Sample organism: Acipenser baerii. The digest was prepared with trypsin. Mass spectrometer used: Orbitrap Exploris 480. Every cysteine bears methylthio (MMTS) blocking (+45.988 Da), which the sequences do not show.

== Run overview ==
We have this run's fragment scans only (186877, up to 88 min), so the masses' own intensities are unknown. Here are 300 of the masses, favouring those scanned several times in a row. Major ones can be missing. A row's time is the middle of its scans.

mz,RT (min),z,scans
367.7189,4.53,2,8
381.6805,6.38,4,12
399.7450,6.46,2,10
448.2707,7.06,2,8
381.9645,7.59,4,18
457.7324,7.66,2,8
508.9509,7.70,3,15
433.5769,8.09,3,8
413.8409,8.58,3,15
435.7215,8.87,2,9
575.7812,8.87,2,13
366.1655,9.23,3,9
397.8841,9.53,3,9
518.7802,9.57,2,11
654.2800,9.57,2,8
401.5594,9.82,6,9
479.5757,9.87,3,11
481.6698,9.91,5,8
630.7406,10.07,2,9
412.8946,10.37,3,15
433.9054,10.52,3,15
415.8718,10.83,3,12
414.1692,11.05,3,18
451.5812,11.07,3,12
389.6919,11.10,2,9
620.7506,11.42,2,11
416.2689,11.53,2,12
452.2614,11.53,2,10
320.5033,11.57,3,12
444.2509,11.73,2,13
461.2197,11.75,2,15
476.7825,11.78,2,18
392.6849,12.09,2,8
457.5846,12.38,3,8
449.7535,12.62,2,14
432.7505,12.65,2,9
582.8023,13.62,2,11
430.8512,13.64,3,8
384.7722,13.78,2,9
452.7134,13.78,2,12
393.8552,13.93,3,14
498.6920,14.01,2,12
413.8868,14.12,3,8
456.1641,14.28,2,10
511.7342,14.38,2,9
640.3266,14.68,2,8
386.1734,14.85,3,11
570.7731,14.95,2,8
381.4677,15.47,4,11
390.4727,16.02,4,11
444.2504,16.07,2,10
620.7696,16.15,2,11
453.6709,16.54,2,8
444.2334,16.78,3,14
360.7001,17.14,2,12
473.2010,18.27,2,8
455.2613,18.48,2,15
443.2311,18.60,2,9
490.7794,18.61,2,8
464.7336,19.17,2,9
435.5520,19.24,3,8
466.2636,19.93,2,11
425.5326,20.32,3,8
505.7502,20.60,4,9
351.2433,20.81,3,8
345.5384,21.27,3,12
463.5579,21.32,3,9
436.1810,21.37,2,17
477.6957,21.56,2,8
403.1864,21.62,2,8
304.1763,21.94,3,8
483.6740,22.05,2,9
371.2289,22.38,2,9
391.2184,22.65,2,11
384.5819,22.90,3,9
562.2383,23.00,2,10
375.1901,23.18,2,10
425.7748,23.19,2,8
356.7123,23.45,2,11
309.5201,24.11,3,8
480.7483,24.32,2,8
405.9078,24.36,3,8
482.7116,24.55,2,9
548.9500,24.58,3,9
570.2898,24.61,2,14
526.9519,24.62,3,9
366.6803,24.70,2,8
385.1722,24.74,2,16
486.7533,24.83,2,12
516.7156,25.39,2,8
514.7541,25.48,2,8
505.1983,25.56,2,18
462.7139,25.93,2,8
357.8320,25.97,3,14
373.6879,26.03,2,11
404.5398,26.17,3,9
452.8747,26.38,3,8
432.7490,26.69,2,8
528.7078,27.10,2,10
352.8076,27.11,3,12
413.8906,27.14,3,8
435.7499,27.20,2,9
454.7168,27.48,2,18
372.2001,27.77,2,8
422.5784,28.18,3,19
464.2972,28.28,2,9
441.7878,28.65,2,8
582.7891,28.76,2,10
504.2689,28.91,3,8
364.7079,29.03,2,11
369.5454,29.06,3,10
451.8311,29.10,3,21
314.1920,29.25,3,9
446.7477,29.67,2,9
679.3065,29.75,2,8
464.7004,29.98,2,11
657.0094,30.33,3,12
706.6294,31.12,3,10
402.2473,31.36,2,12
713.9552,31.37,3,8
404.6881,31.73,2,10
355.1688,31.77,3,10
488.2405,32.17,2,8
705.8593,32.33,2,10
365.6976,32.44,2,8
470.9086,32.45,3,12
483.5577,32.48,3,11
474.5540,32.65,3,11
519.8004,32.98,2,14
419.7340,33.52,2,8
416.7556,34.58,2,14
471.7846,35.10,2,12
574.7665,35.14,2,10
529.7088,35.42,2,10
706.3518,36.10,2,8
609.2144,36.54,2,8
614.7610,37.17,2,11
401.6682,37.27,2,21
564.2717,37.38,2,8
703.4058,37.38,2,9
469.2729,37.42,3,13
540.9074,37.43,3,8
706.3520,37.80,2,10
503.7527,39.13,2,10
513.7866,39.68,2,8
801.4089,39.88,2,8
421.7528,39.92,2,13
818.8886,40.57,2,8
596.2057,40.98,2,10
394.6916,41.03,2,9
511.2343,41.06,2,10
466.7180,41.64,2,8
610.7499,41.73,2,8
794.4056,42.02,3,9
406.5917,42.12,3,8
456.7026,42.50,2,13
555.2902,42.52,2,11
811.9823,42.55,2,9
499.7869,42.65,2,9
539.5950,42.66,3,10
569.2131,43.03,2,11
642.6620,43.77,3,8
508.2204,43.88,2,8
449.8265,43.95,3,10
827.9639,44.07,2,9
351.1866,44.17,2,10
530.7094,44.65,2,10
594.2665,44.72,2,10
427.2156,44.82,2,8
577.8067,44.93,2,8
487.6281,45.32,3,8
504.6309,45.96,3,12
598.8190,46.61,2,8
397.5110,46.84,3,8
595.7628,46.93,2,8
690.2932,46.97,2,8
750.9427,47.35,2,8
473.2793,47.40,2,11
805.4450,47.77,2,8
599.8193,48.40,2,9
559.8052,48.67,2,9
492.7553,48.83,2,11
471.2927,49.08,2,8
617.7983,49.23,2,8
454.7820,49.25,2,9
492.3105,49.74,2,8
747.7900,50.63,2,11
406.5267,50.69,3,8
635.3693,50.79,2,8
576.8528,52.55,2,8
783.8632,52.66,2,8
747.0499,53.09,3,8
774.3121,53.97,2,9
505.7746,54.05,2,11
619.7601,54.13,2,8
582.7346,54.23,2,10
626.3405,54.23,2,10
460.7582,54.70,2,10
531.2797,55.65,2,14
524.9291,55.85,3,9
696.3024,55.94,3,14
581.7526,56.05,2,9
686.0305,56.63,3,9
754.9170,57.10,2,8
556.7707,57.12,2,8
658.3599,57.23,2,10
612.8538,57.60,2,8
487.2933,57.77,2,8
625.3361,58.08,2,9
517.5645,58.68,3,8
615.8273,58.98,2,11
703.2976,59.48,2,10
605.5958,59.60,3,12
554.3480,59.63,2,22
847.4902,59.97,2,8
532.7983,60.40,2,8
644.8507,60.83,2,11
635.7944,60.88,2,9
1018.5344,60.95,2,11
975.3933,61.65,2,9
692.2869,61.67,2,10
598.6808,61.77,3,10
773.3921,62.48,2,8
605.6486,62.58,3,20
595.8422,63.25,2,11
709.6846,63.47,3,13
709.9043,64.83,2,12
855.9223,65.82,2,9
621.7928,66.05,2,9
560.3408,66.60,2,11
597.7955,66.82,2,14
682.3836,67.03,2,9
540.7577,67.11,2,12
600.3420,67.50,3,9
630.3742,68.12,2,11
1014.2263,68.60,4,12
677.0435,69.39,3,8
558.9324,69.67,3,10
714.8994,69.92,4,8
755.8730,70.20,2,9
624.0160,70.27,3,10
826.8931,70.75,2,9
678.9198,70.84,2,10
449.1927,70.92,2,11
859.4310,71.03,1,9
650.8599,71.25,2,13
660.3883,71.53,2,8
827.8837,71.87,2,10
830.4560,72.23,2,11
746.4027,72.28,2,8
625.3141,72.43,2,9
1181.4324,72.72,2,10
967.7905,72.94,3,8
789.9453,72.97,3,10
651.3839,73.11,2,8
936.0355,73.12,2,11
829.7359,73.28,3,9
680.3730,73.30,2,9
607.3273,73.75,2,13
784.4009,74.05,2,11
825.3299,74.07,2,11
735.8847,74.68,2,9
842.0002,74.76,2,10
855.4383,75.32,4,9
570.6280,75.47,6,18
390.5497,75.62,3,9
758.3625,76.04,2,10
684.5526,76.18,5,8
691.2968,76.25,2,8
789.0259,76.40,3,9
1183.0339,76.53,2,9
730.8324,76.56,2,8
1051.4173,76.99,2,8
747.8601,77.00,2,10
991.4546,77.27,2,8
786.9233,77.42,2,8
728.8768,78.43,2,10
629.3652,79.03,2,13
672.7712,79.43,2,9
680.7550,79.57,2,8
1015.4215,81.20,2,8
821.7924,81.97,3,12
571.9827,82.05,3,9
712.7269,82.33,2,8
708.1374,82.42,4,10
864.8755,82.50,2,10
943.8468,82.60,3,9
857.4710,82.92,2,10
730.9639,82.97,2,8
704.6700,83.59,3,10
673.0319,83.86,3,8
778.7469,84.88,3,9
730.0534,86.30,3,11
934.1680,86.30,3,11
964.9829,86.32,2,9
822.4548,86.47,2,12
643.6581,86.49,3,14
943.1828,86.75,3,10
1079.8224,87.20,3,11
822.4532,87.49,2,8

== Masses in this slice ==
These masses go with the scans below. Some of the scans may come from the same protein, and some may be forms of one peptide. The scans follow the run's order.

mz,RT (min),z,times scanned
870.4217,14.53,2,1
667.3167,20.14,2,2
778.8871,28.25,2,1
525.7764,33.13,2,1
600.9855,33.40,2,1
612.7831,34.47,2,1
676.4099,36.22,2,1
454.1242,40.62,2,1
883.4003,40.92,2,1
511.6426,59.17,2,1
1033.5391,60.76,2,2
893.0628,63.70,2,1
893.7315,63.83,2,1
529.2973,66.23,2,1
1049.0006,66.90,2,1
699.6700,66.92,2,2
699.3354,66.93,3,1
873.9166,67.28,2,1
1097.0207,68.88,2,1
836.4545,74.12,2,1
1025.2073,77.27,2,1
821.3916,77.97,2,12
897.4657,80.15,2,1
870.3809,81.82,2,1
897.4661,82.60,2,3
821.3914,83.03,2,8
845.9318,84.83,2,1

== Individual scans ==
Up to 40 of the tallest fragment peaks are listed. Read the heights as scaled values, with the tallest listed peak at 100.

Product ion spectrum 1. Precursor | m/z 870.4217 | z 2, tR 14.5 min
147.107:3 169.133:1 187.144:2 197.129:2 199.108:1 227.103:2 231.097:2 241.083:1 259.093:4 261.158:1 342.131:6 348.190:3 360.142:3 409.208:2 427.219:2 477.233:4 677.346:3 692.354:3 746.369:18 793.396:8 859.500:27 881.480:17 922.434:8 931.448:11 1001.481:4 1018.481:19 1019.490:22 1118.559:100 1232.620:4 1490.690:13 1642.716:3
ID: TPFALPVGQCTVESNK as its M+3 isotope, probability 80%
Annotation:
y2	261.158
y3	348.190
y4	477.233
y6	677.346
b2	199.108

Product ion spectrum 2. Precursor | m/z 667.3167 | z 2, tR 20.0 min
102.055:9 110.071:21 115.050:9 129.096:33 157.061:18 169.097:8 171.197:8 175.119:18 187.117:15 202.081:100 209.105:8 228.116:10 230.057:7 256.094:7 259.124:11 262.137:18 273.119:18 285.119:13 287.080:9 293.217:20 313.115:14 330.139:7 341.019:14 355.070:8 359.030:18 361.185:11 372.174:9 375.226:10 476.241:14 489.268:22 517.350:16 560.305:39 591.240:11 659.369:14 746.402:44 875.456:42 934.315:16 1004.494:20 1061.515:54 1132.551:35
ID: SNAGEESVANLDK, probability 99%
Annotation:
y2	262.137
y3	375.226
y4	489.268
y5	560.305
y6	659.369
y7	746.402
y8	875.456
y9	1004.494
y10	1061.515
y11	1132.551
b2	202.081
b3	273.119
b4	330.139
b3-NH3	256.094
b4-NH3	313.115
imm. E	102.055

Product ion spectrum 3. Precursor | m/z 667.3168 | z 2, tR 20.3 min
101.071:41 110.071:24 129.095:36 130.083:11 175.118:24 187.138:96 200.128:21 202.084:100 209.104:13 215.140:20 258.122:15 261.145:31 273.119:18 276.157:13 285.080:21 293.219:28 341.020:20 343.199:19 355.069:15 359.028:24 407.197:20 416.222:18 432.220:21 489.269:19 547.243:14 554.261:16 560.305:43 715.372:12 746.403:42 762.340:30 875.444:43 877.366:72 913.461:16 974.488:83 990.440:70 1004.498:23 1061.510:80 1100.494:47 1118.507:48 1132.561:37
The same precursor as scan 2 and at about the same time. Shared peaks include scan 2's b3, y4, y5, y7, y8, y9, y10 and y11.
ID: SNAGEESVANLDK, probability 99%
Annotation:
y4	489.269
y5	560.305
y7	746.403
y8	875.444
y9	1004.498
y10	1061.510
y11	1132.561
b2	202.084
b3	273.119
Likely also present: TIQIDNTDAEGR [z=2] - y1 175.118, b2 215.140, b3 343.199, y4 432.220, y7 762.340, y8 877.366, y10 1118.507

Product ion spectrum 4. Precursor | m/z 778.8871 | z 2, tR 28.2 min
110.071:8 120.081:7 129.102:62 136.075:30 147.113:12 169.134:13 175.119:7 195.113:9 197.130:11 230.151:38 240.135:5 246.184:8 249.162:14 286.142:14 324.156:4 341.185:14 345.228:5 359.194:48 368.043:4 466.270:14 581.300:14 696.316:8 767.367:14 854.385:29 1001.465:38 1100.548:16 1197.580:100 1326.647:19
ID: TKEPVFSADDGYVK as its M+1 isotope, probability 99%
Annotation:
y1	147.113
y2	246.184
y4	466.270
y5	581.300
y6	696.316
y7	767.367
y8	854.385
y9	1001.465
y10	1100.548
y11	1197.580
y12	1326.647
b2	230.151
b3	359.194
y1-H2O	129.102
b3-H2O	341.185
internal PV-CO	169.134
internal PV	197.130
imm. F	120.081
imm. Y	136.075

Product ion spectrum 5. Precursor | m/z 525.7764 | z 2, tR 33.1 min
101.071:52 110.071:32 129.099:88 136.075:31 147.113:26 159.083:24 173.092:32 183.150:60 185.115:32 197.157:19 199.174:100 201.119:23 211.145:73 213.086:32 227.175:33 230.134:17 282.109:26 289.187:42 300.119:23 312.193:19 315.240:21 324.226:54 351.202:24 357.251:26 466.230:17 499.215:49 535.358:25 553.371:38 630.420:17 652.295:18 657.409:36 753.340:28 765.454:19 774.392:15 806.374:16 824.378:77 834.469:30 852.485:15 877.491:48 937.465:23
ID: LLATADDFGK, probability 99%
Annotation:
y1	147.113
y3	351.202
y4	466.230
y6	652.295
y7	753.340
y8	824.378
y9	937.465
b2	227.175
y8-H2O	806.374

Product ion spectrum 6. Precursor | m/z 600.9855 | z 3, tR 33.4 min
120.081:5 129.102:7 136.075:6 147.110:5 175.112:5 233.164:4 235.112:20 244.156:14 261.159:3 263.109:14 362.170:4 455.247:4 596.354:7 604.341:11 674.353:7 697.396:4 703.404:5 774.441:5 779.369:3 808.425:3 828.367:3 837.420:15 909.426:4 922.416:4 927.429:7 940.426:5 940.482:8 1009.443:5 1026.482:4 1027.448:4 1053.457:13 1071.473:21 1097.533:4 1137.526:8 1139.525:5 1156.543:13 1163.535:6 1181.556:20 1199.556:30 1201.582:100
ID: SAGFHPSGSVVAVGTVTAR as its M+1 isotope, probability 90%
Annotation:
y6	604.341
y7	703.404
y8	774.441
b9	828.367
b10	927.429
b11	1026.482
b12	1097.533
b8-H2O 2+	362.170
b10-H2O	909.426
imm. F	120.081

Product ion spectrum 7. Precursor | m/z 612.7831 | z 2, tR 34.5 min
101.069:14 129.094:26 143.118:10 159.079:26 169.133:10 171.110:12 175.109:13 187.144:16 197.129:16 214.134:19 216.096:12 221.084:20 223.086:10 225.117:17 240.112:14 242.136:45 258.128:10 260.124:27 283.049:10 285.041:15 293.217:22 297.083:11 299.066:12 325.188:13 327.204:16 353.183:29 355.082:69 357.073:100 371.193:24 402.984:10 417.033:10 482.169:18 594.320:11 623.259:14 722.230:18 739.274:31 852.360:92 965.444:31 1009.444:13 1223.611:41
ID: TGTILQEGCEK, probability 99%
Annotation:
y4	482.169
y6	739.274
y7	852.360
y8	965.444
b3	260.124
internal LQE-H2O	353.183
internal LQE	371.193

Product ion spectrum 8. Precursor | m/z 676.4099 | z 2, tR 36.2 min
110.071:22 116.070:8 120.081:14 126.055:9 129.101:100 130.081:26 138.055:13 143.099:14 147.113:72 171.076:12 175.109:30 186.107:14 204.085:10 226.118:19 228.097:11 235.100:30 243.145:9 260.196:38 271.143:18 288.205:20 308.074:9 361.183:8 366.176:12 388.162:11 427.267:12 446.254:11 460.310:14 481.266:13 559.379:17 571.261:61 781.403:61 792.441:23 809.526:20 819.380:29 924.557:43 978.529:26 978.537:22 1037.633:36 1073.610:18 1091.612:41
ID: ANKLDHIVSIIK as its M+1 isotope, probability 99%
Annotation:
y1	147.113
y2	260.196
y4	460.310
y5	559.379
y7	809.526
y8	924.557
y9	1037.633
b4	427.267
b7	792.441
b8 2+	446.254
b9	978.537
b10	1091.612
y1-H2O	129.101
b9-NH3 2+	481.266
b10-H2O	1073.610
internal NK	243.145
internal LDH	366.176
imm. H	110.071

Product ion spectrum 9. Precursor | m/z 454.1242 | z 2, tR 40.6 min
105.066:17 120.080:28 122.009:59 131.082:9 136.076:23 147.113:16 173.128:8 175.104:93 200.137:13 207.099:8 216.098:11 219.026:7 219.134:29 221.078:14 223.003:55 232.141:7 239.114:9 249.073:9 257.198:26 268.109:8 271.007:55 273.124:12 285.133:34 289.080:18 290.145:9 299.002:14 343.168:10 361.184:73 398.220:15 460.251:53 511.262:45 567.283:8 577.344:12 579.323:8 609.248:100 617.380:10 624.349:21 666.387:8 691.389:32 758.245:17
ID: CCCVADR, probability 99%
Annotation:
y2	290.145
y3	361.184
y4	460.251
y5	609.248
y6	758.245
b2	299.002
y3-H2O	343.168
a1	122.009
a2	271.007
internal CV-CO	221.078
internal CV	249.073

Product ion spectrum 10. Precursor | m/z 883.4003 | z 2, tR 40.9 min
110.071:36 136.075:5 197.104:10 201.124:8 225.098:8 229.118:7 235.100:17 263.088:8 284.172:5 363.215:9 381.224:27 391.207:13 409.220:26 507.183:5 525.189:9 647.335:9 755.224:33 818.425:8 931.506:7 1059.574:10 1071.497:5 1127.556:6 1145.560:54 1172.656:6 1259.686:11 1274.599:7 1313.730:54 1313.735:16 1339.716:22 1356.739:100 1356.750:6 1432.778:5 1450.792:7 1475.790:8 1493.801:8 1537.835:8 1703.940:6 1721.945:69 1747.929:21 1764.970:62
ID: CIDLEPDNATTYVHK as its M+1 isotope, probability 70%
Annotation:
y2	284.172
y10	1145.560
y11	1274.599
b2	263.088
y10-H2O	1127.556
imm. H	110.071
imm. Y	136.075

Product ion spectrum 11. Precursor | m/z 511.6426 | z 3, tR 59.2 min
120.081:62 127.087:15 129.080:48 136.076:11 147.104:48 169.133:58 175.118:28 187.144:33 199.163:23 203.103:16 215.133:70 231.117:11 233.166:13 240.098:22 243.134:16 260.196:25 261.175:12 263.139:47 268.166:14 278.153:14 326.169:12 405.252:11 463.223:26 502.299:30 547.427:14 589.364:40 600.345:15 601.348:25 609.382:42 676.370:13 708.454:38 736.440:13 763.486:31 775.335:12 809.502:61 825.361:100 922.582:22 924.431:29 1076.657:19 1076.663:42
ID: EITIGPLTVVHVVR, probability 50% / EITLGPLTVVHVVR, probability 50%
These differ only by I and L, which have the same mass.
Annotation for the first candidate:
y1	175.118
y5	609.382
y6	708.454
y7	809.502
y7 2+	405.252
y8	922.582
y10	1076.657
b2	243.134
b3-H2O	326.169
internal IGP	268.166

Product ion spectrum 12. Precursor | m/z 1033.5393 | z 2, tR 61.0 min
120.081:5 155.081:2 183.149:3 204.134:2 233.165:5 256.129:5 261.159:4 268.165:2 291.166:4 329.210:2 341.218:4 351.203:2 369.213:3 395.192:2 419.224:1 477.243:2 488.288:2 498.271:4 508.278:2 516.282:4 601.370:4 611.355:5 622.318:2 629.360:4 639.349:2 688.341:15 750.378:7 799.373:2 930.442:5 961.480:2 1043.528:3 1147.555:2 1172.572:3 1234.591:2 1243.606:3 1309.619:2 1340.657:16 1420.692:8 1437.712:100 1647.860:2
ID: FLTGPLPPAEINQPNWSGK, probability 99%
Annotation:
y2	204.134
y3	291.166
y4	477.243
y6	688.341
y8	930.442
y9	1043.528
y10	1172.572
y11	1243.606
y12	1340.657
y13	1437.712
y15	1647.860
b2	261.159
b4	419.224
b5	516.282
b6	629.360
y7-NH3	799.373
y13-NH3	1420.692
b5-H2O	498.271
b6-H2O	611.355
a2	233.165
a5	488.288
a6	601.370
internal GP	155.081
internal TGP	256.129
internal GPL	268.165
internal LTGP	369.213
internal PPAE	395.192
internal PPAEI	508.278
internal PPAEIN	622.318
imm. F	120.081

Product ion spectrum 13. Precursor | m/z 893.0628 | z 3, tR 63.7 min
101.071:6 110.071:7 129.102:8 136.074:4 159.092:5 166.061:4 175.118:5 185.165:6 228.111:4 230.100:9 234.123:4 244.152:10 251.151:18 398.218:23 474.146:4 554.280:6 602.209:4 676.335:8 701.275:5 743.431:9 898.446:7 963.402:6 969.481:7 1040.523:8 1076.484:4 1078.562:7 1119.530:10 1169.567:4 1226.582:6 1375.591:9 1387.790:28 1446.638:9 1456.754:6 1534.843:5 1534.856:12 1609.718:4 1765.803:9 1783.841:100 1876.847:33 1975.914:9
ID: NDEDQVVPGLYACGEAASASVHGANR as its M+1 isotope, probability 99%
Annotation:
y1	175.118
y5	554.280
y9	898.446
y10	969.481
y11	1040.523
y12	1169.567
y13	1226.582
y14	1375.591
y15	1446.638
y19	1876.847
y20	1975.914
b4	474.146
b5	602.209
b6	701.275
imm. Q	101.071
imm. H	110.071
imm. Y	136.074

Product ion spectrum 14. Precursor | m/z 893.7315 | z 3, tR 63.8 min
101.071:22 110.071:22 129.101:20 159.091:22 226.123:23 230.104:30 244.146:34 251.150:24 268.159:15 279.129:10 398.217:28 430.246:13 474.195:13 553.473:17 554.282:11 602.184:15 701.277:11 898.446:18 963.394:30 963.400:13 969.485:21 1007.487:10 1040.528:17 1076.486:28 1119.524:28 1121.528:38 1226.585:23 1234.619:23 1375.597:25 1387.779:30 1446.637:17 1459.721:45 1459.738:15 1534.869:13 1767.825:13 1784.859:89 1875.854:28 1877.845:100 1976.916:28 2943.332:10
ID: NDEDQVVPGLYACGEAASASVHGANR as its M+3 isotope, probability 90%
Annotation:
y5	554.282
y9	898.446
y10	969.485
y11	1040.528
y13	1226.585
y14	1375.597
y15	1446.637
b6	701.277
imm. Q	101.071
imm. H	110.071

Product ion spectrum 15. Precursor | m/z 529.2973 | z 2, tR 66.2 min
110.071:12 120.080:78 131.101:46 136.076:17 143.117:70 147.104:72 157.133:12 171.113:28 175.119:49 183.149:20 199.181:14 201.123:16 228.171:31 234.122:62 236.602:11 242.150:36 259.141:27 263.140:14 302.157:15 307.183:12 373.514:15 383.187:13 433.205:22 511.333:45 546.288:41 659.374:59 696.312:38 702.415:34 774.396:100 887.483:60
ID: GIIDLIEER, probability 98%
Annotation:
y1	175.119
y3	433.205
y4	546.288
y5	659.374
y6	774.396
y7	887.483
b2	171.113
a2	143.117

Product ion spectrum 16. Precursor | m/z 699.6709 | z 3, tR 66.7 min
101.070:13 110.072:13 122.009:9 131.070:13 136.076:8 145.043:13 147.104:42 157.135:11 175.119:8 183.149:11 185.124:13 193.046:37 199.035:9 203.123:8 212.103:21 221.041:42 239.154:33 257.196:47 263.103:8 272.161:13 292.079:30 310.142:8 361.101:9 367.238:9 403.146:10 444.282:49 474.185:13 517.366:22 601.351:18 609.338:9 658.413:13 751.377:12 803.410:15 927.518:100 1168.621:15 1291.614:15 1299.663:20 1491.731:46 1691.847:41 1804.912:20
ID: ACALSIAESCKPGDTLPSLK as its M+1 isotope, probability 90%
Annotation:
y4	444.282
y6	658.413
y9	927.518
y12	1291.614
y14	1491.731
y16	1691.847
y17	1804.912
b2	221.041
b3	292.079
b5-H2O	474.185
a2	193.046
internal ALS	272.161

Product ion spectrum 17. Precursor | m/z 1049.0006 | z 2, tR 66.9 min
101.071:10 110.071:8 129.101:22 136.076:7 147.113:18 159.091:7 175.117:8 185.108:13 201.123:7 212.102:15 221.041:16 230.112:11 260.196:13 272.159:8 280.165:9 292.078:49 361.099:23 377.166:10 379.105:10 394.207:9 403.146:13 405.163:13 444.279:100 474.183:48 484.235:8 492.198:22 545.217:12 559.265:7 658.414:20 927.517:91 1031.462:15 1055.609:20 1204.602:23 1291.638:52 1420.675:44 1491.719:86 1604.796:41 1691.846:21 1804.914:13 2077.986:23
ID: ACALSIAESCKPGDTLPSLK as its M+1 isotope, probability 99%
Annotation:
y1	147.113
y2	260.196
y4	444.279
y6	658.414
y9	927.517
y10	1055.609
y11	1204.602
y12	1291.638
y13	1420.675
y14	1491.719
y15	1604.796
y16	1691.846
y17	1804.914
b2	221.041
b3	292.078
b4	405.163
b5	492.198
y1-H2O	129.101
b5-H2O	474.183
a4	377.166
internal LS	201.123
internal ALS	272.159

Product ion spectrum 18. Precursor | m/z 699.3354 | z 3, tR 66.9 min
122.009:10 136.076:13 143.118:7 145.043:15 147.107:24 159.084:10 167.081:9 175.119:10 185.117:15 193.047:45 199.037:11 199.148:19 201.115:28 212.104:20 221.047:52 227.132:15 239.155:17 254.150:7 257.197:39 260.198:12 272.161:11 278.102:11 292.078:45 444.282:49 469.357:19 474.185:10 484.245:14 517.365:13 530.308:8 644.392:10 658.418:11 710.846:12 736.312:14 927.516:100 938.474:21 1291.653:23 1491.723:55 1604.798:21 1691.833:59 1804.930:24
ID: ACALSIAESCKPGDTLPSLK, probability 99%
Annotation:
y2	260.198
y4	444.282
y6	658.418
y9	927.516
y12	1291.653
y13 2+	710.846
y14	1491.723
y15	1604.798
y16	1691.833
y17	1804.930
y18 2+	938.474
b3	292.078
b5-H2O	474.185
a2	193.047
internal ALS-H2O	254.150
internal ALS	272.161
internal CK	278.102
internal PGDTL	484.245

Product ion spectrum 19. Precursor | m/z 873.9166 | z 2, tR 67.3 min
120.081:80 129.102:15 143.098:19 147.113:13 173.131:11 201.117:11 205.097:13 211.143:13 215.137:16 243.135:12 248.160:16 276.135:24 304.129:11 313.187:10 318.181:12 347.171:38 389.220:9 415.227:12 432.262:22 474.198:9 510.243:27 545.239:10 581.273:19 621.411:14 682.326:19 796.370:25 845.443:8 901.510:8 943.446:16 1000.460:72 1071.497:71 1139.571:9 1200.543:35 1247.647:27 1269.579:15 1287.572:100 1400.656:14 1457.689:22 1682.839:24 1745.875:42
ID: AAFGLSEAGFNTACITK, probability 99%
Annotation:
y1	147.113
y2	248.160
y4	510.243
y5	581.273
y6	682.326
y7	796.370
y8	943.446
y9	1000.460
y10	1071.497
y11	1200.543
y12	1287.572
y13	1400.656
y14	1457.689
b4	347.171
y1-H2O	129.102
internal FG	205.097
internal AFG	276.135
internal FGL	318.181
internal AFGL	389.220
imm. F	120.081

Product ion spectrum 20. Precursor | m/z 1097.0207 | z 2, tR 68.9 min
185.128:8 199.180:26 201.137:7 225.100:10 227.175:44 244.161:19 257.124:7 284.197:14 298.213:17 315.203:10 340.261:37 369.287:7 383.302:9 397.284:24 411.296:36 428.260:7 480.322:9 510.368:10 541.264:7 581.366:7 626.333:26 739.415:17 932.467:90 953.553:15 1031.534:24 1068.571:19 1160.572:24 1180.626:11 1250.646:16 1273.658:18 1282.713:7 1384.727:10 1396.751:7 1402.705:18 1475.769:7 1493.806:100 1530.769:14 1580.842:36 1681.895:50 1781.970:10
ID: DYQQQQELEVPEMFGPVR, probability 90%
Annotation:
y4	428.260
y8	932.467
y9	1031.534
y10	1160.572
y11	1273.658
y12	1402.705
y13	1530.769

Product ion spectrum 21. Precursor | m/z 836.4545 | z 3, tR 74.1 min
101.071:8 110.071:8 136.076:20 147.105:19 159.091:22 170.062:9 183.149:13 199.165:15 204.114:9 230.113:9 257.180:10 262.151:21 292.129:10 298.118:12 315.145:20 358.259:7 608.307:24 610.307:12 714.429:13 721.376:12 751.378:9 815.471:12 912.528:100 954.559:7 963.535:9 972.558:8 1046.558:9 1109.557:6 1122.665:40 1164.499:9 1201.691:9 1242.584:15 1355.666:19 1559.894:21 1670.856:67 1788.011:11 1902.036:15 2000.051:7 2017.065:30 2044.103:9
ID: LAQQYFLVYQEPIPTAQLVQR as its M+2 isotope, probability 85%
Annotation:
y6	714.429
y7	815.471
y8	912.528
y10	1122.665
y16	1902.036
b6	751.378
b8	963.535
b9-NH3	1109.557
imm. Q	101.071
imm. Y	136.076

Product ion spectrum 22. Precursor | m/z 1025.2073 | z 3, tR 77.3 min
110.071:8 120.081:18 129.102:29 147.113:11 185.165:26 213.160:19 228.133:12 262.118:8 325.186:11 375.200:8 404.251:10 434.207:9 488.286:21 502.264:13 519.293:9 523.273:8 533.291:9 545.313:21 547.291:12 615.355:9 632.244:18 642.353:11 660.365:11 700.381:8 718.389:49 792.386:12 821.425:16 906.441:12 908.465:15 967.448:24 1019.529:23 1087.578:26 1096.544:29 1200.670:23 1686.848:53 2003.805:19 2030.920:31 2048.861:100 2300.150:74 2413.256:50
ID: ATFNLLIGNATAAKPDLDQVINMQEASVK as its M+1 isotope, probability 90%
Annotation:
y1	147.113
y4	404.251
y5	533.291
y7	792.386
y8	906.441
y9	1019.529
y15	1686.848
y22	2300.150
y23	2413.256
b4	434.207
b5	547.291
b6	660.365
y1-H2O	129.102
b6-H2O	642.353
a5	519.293
internal FNLL	488.286
imm. F	120.081

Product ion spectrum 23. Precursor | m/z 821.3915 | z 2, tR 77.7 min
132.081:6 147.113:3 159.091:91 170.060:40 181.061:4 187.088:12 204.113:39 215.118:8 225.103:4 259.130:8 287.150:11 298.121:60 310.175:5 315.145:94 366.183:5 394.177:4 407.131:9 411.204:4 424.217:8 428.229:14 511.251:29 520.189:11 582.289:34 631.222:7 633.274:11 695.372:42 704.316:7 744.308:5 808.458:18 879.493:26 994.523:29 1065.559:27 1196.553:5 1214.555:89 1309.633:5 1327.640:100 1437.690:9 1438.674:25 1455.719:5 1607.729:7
ID: WQICADAILASNYK, probability 75%
Annotation:
y1	147.113
y2	310.175
y3	424.217
y4	511.251
y5	582.289
y6	695.372
y7	808.458
y8	879.493
y9	994.523
y10	1065.559
y11	1214.555
y12	1327.640
b2	315.145
b3	428.229
y11-H2O	1196.553
y12-H2O	1309.633
y13-H2O	1437.690
y13-NH3	1438.674
b2-NH3	298.121
b3-NH3	411.204
a2	287.150
imm. W	159.091

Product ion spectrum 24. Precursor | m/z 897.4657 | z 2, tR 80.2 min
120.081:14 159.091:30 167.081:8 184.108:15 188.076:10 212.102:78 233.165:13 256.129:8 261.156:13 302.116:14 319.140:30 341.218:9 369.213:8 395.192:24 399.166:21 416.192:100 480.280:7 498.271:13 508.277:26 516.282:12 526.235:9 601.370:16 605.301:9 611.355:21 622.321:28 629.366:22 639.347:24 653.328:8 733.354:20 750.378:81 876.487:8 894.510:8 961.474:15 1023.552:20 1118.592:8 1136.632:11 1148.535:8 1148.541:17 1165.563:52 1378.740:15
Compared with scan 12, this peptide measures about 272.15 Da lighter. Recurring here: scan 12's b2, b5 and b6. Shifted by that mass: scan 12's y6 to 416.192 (y3 here), y13 to 1165.563 (y10 here).
ID: FLTGPLPPAEINQPNW, probability 99%
Annotation:
y2	319.140
y3	416.192
y10	1165.563
b2	261.156
b5	516.282
b6	629.366
b9	894.510
b10	1023.552
b11	1136.632
b13	1378.740
y2-NH3	302.116
y3-NH3	399.166
y10-NH3	1148.535
b5-H2O	498.271
b6-H2O	611.355
a2	233.165
a6	601.370
internal PN-CO	184.108
internal PN	212.102
internal TGP	256.129
internal LTGP	369.213
internal PPAE	395.192
internal PPAEI	508.277
internal PPAEIN	622.321
internal PAEINQ	653.328
imm. F	120.081
imm. W	159.091

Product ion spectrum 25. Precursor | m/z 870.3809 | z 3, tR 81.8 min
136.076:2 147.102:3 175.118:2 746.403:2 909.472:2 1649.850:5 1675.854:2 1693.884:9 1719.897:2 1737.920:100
ID: SEMEMAHLYSLCDAAYAQTEVAK as its M+2 isotope, probability 60%
Annotation:
y7	746.403
y8	909.472
imm. Y	136.076

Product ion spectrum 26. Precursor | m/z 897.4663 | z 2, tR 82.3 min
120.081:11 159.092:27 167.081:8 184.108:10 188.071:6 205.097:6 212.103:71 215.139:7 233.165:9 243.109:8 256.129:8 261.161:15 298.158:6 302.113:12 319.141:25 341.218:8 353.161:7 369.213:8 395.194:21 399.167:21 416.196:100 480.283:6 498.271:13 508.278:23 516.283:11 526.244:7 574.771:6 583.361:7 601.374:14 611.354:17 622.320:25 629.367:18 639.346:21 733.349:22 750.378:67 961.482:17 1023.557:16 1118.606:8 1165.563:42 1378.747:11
Same precursor as scan 24, but 2 min later. The peaks in common include scan 24's b2, b5, b6, b10, b13, y2, y3 and y10.
ID: FLTGPLPPAEINQPNW, probability 90%
Annotation:
y1	205.097
y2	319.141
y3	416.196
y10	1165.563
b2	261.161
b5	516.283
b6	629.367
b10	1023.557
b13	1378.747
y2-NH3	302.113
y3-NH3	399.167
y4-H2O	526.244
b5-H2O	498.271
b6-H2O	611.354
a2	233.165
a6	601.374
internal PN-CO	184.108
internal PN	212.103
internal LT	215.139
internal NQ	243.109
internal TGP	256.129
internal LTGP	369.213
internal PPAE	395.194
internal PPAEI	508.278
internal PPAEIN	622.320
imm. F	120.081
imm. W	159.092

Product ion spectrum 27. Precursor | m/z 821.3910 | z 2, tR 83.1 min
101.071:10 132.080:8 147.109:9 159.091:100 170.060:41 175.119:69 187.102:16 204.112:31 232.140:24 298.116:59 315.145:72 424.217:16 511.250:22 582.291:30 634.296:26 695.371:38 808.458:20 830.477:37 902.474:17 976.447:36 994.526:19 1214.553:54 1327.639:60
ID: WQICADAILASNYK, probability 75%
Annotation:
y3	424.217
y4	511.250
y5	582.291
y6	695.371
y7	808.458
y9	994.526
y11	1214.553
y12	1327.639
b2	315.145
b2-NH3	298.116
imm. Q	101.071
imm. W	159.091

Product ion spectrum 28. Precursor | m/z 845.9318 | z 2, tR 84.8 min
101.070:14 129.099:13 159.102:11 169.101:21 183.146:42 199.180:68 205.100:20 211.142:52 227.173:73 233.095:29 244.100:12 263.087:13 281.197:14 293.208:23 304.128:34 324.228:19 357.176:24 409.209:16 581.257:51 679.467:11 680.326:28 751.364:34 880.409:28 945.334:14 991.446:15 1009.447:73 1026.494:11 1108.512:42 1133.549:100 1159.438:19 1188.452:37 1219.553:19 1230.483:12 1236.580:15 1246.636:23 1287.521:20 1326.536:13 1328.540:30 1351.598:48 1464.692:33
ID: ILLDQVEEAVGDFDK, probability 99%
Annotation:
y3	409.209
y5	581.257
y6	680.326
y7	751.364
y8	880.409
y9	1009.447
y10	1108.512
y11	1236.580
y12	1351.598
y13	1464.692
b2	227.173
y9-H2O	991.446
y11-NH3	1219.553
a2	199.180
internal LDQ	357.176
imm. Q	101.070

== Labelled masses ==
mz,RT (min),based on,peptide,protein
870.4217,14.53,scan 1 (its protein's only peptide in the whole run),TPFALPVGQCTVESNK as its M+3 isotope (uncertain),"Guanylate cyclase (A0A662YZ26), if the peptide is right (rests on one peptide)"
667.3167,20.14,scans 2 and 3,SNAGEESVANLDK,"Succinate dehydrogenase [ubiquinone] flavoprotein subunit, mitochondrial (A0A444U7Z3)"
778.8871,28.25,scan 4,TKEPVFSADDGYVK as its M+1 isotope,EML1
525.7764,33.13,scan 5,LLATADDFGK,EML1
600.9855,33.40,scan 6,SAGFHPSGSVVAVGTVTAR as its M+1 isotope,EML1
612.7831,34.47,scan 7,TGTILQEGCEK,"Succinate dehydrogenase [ubiquinone] flavoprotein subunit, mitochondrial (A0A444U7Z3)"
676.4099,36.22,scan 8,ANKLDHIVSIIK as its M+1 isotope,type I protein arginine methyltransferase (A0AAD8FSA2)
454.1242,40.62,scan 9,CCCVADR,"Succinate dehydrogenase [ubiquinone] flavoprotein subunit, mitochondrial (A0A444U7Z3)"
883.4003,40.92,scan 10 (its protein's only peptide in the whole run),CIDLEPDNATTYVHK as its M+1 isotope (uncertain),"Mitochondrial import receptor subunit TOM70 (A0A444UB15), if the peptide is right (rests on one peptide)"
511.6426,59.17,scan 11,EITIGPLTVVHVVR (I or L uncertain),ZP3
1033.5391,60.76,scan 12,FLTGPLPPAEINQPNWSGK,ZP3
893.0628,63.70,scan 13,NDEDQVVPGLYACGEAASASVHGANR as its M+1 isotope,"Succinate dehydrogenase [ubiquinone] flavoprotein subunit, mitochondrial (A0A444U7Z3)"
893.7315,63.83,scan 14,NDEDQVVPGLYACGEAASASVHGANR as its M+3 isotope,"Succinate dehydrogenase [ubiquinone] flavoprotein subunit, mitochondrial (A0A444U7Z3)"
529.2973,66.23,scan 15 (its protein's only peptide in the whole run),GIIDLIEER,GFM1 (rests on one peptide)
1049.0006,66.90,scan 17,ACALSIAESCKPGDTLPSLK as its M+1 isotope,"Succinate dehydrogenase [ubiquinone] flavoprotein subunit, mitochondrial (A0A444U7Z3)"
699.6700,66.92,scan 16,ACALSIAESCKPGDTLPSLK as its M+1 isotope,"Succinate dehydrogenase [ubiquinone] flavoprotein subunit, mitochondrial (A0A444U7Z3)"
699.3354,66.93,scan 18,ACALSIAESCKPGDTLPSLK,"Succinate dehydrogenase [ubiquinone] flavoprotein subunit, mitochondrial (A0A444U7Z3)"
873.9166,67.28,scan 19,AAFGLSEAGFNTACITK,"Succinate dehydrogenase [ubiquinone] flavoprotein subunit, mitochondrial (A0A444U7Z3)"
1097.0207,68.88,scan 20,DYQQQQELEVPEMFGPVR,EML1
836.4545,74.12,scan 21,LAQQYFLVYQEPIPTAQLVQR as its M+2 isotope,"Succinate dehydrogenase [ubiquinone] flavoprotein subunit, mitochondrial (A0A444U7Z3)"
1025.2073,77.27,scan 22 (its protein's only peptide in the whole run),ATFNLLIGNATAAKPDLDQVINMQEASVK as its M+1 isotope,Mitochondrial import receptor subunit TOM70 (A0A444UB15) (rests on one peptide)
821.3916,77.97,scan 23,WQICADAILASNYK (uncertain),-
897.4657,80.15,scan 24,FLTGPLPPAEINQPNW,ZP3
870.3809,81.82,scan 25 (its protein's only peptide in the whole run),SEMEMAHLYSLCDAAYAQTEVAK as its M+2 isotope (uncertain),"Mitochondrial import receptor subunit TOM70 (A0A444UB15), if the peptide is right (rests on one peptide)"
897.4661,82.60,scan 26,FLTGPLPPAEINQPNW,ZP3
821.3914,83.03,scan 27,WQICADAILASNYK (uncertain),-
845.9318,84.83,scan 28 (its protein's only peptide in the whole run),ILLDQVEEAVGDFDK,Mitochondrial import receptor subunit TOM70 (A0A444UB15) (rests on one peptide)

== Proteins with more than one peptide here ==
- Scans 2, 3, 7, 9, 13, 14, 16, 17, 18, 19 and 21: 7 peptides of Succinate dehydrogenase [ubiquinone] flavoprotein subunit, mitochondrial (EOD39_7167, A0A444U7Z3, Acipenser ruthenus). These scans cover residues 107-123, 220-226, 457-482, 497-529, 559-569 and 1316-1336 of its 1457 residues.
- Scans 4, 5, 6 and 20: 4 peptides of Echinoderm microtubule-associated protein-like 2 (EML1, A0AAD8FNL9, Acipenser oxyrinchus). These scans cover residues 169-182, 484-501, 583-601 and 747-756 of its 809 residues.
- Scans 11, 12, 24 and 26: 3 peptides of Zona pellucida sperm-binding protein 3 (ZP3, A0AAD8FWR2, Acipenser oxyrinchus). These scans cover residues 367-385 and 450-463 of its 533 residues.
- Scans 22 and 28: 2 peptides of Mitochondrial import receptor subunit TOM70 (EOD39_6189, A0A444UB15, Acipenser ruthenus). These scans cover residues 306-334 and 382-396 of its 578 residues. Scans 10 and 25 may belong here too.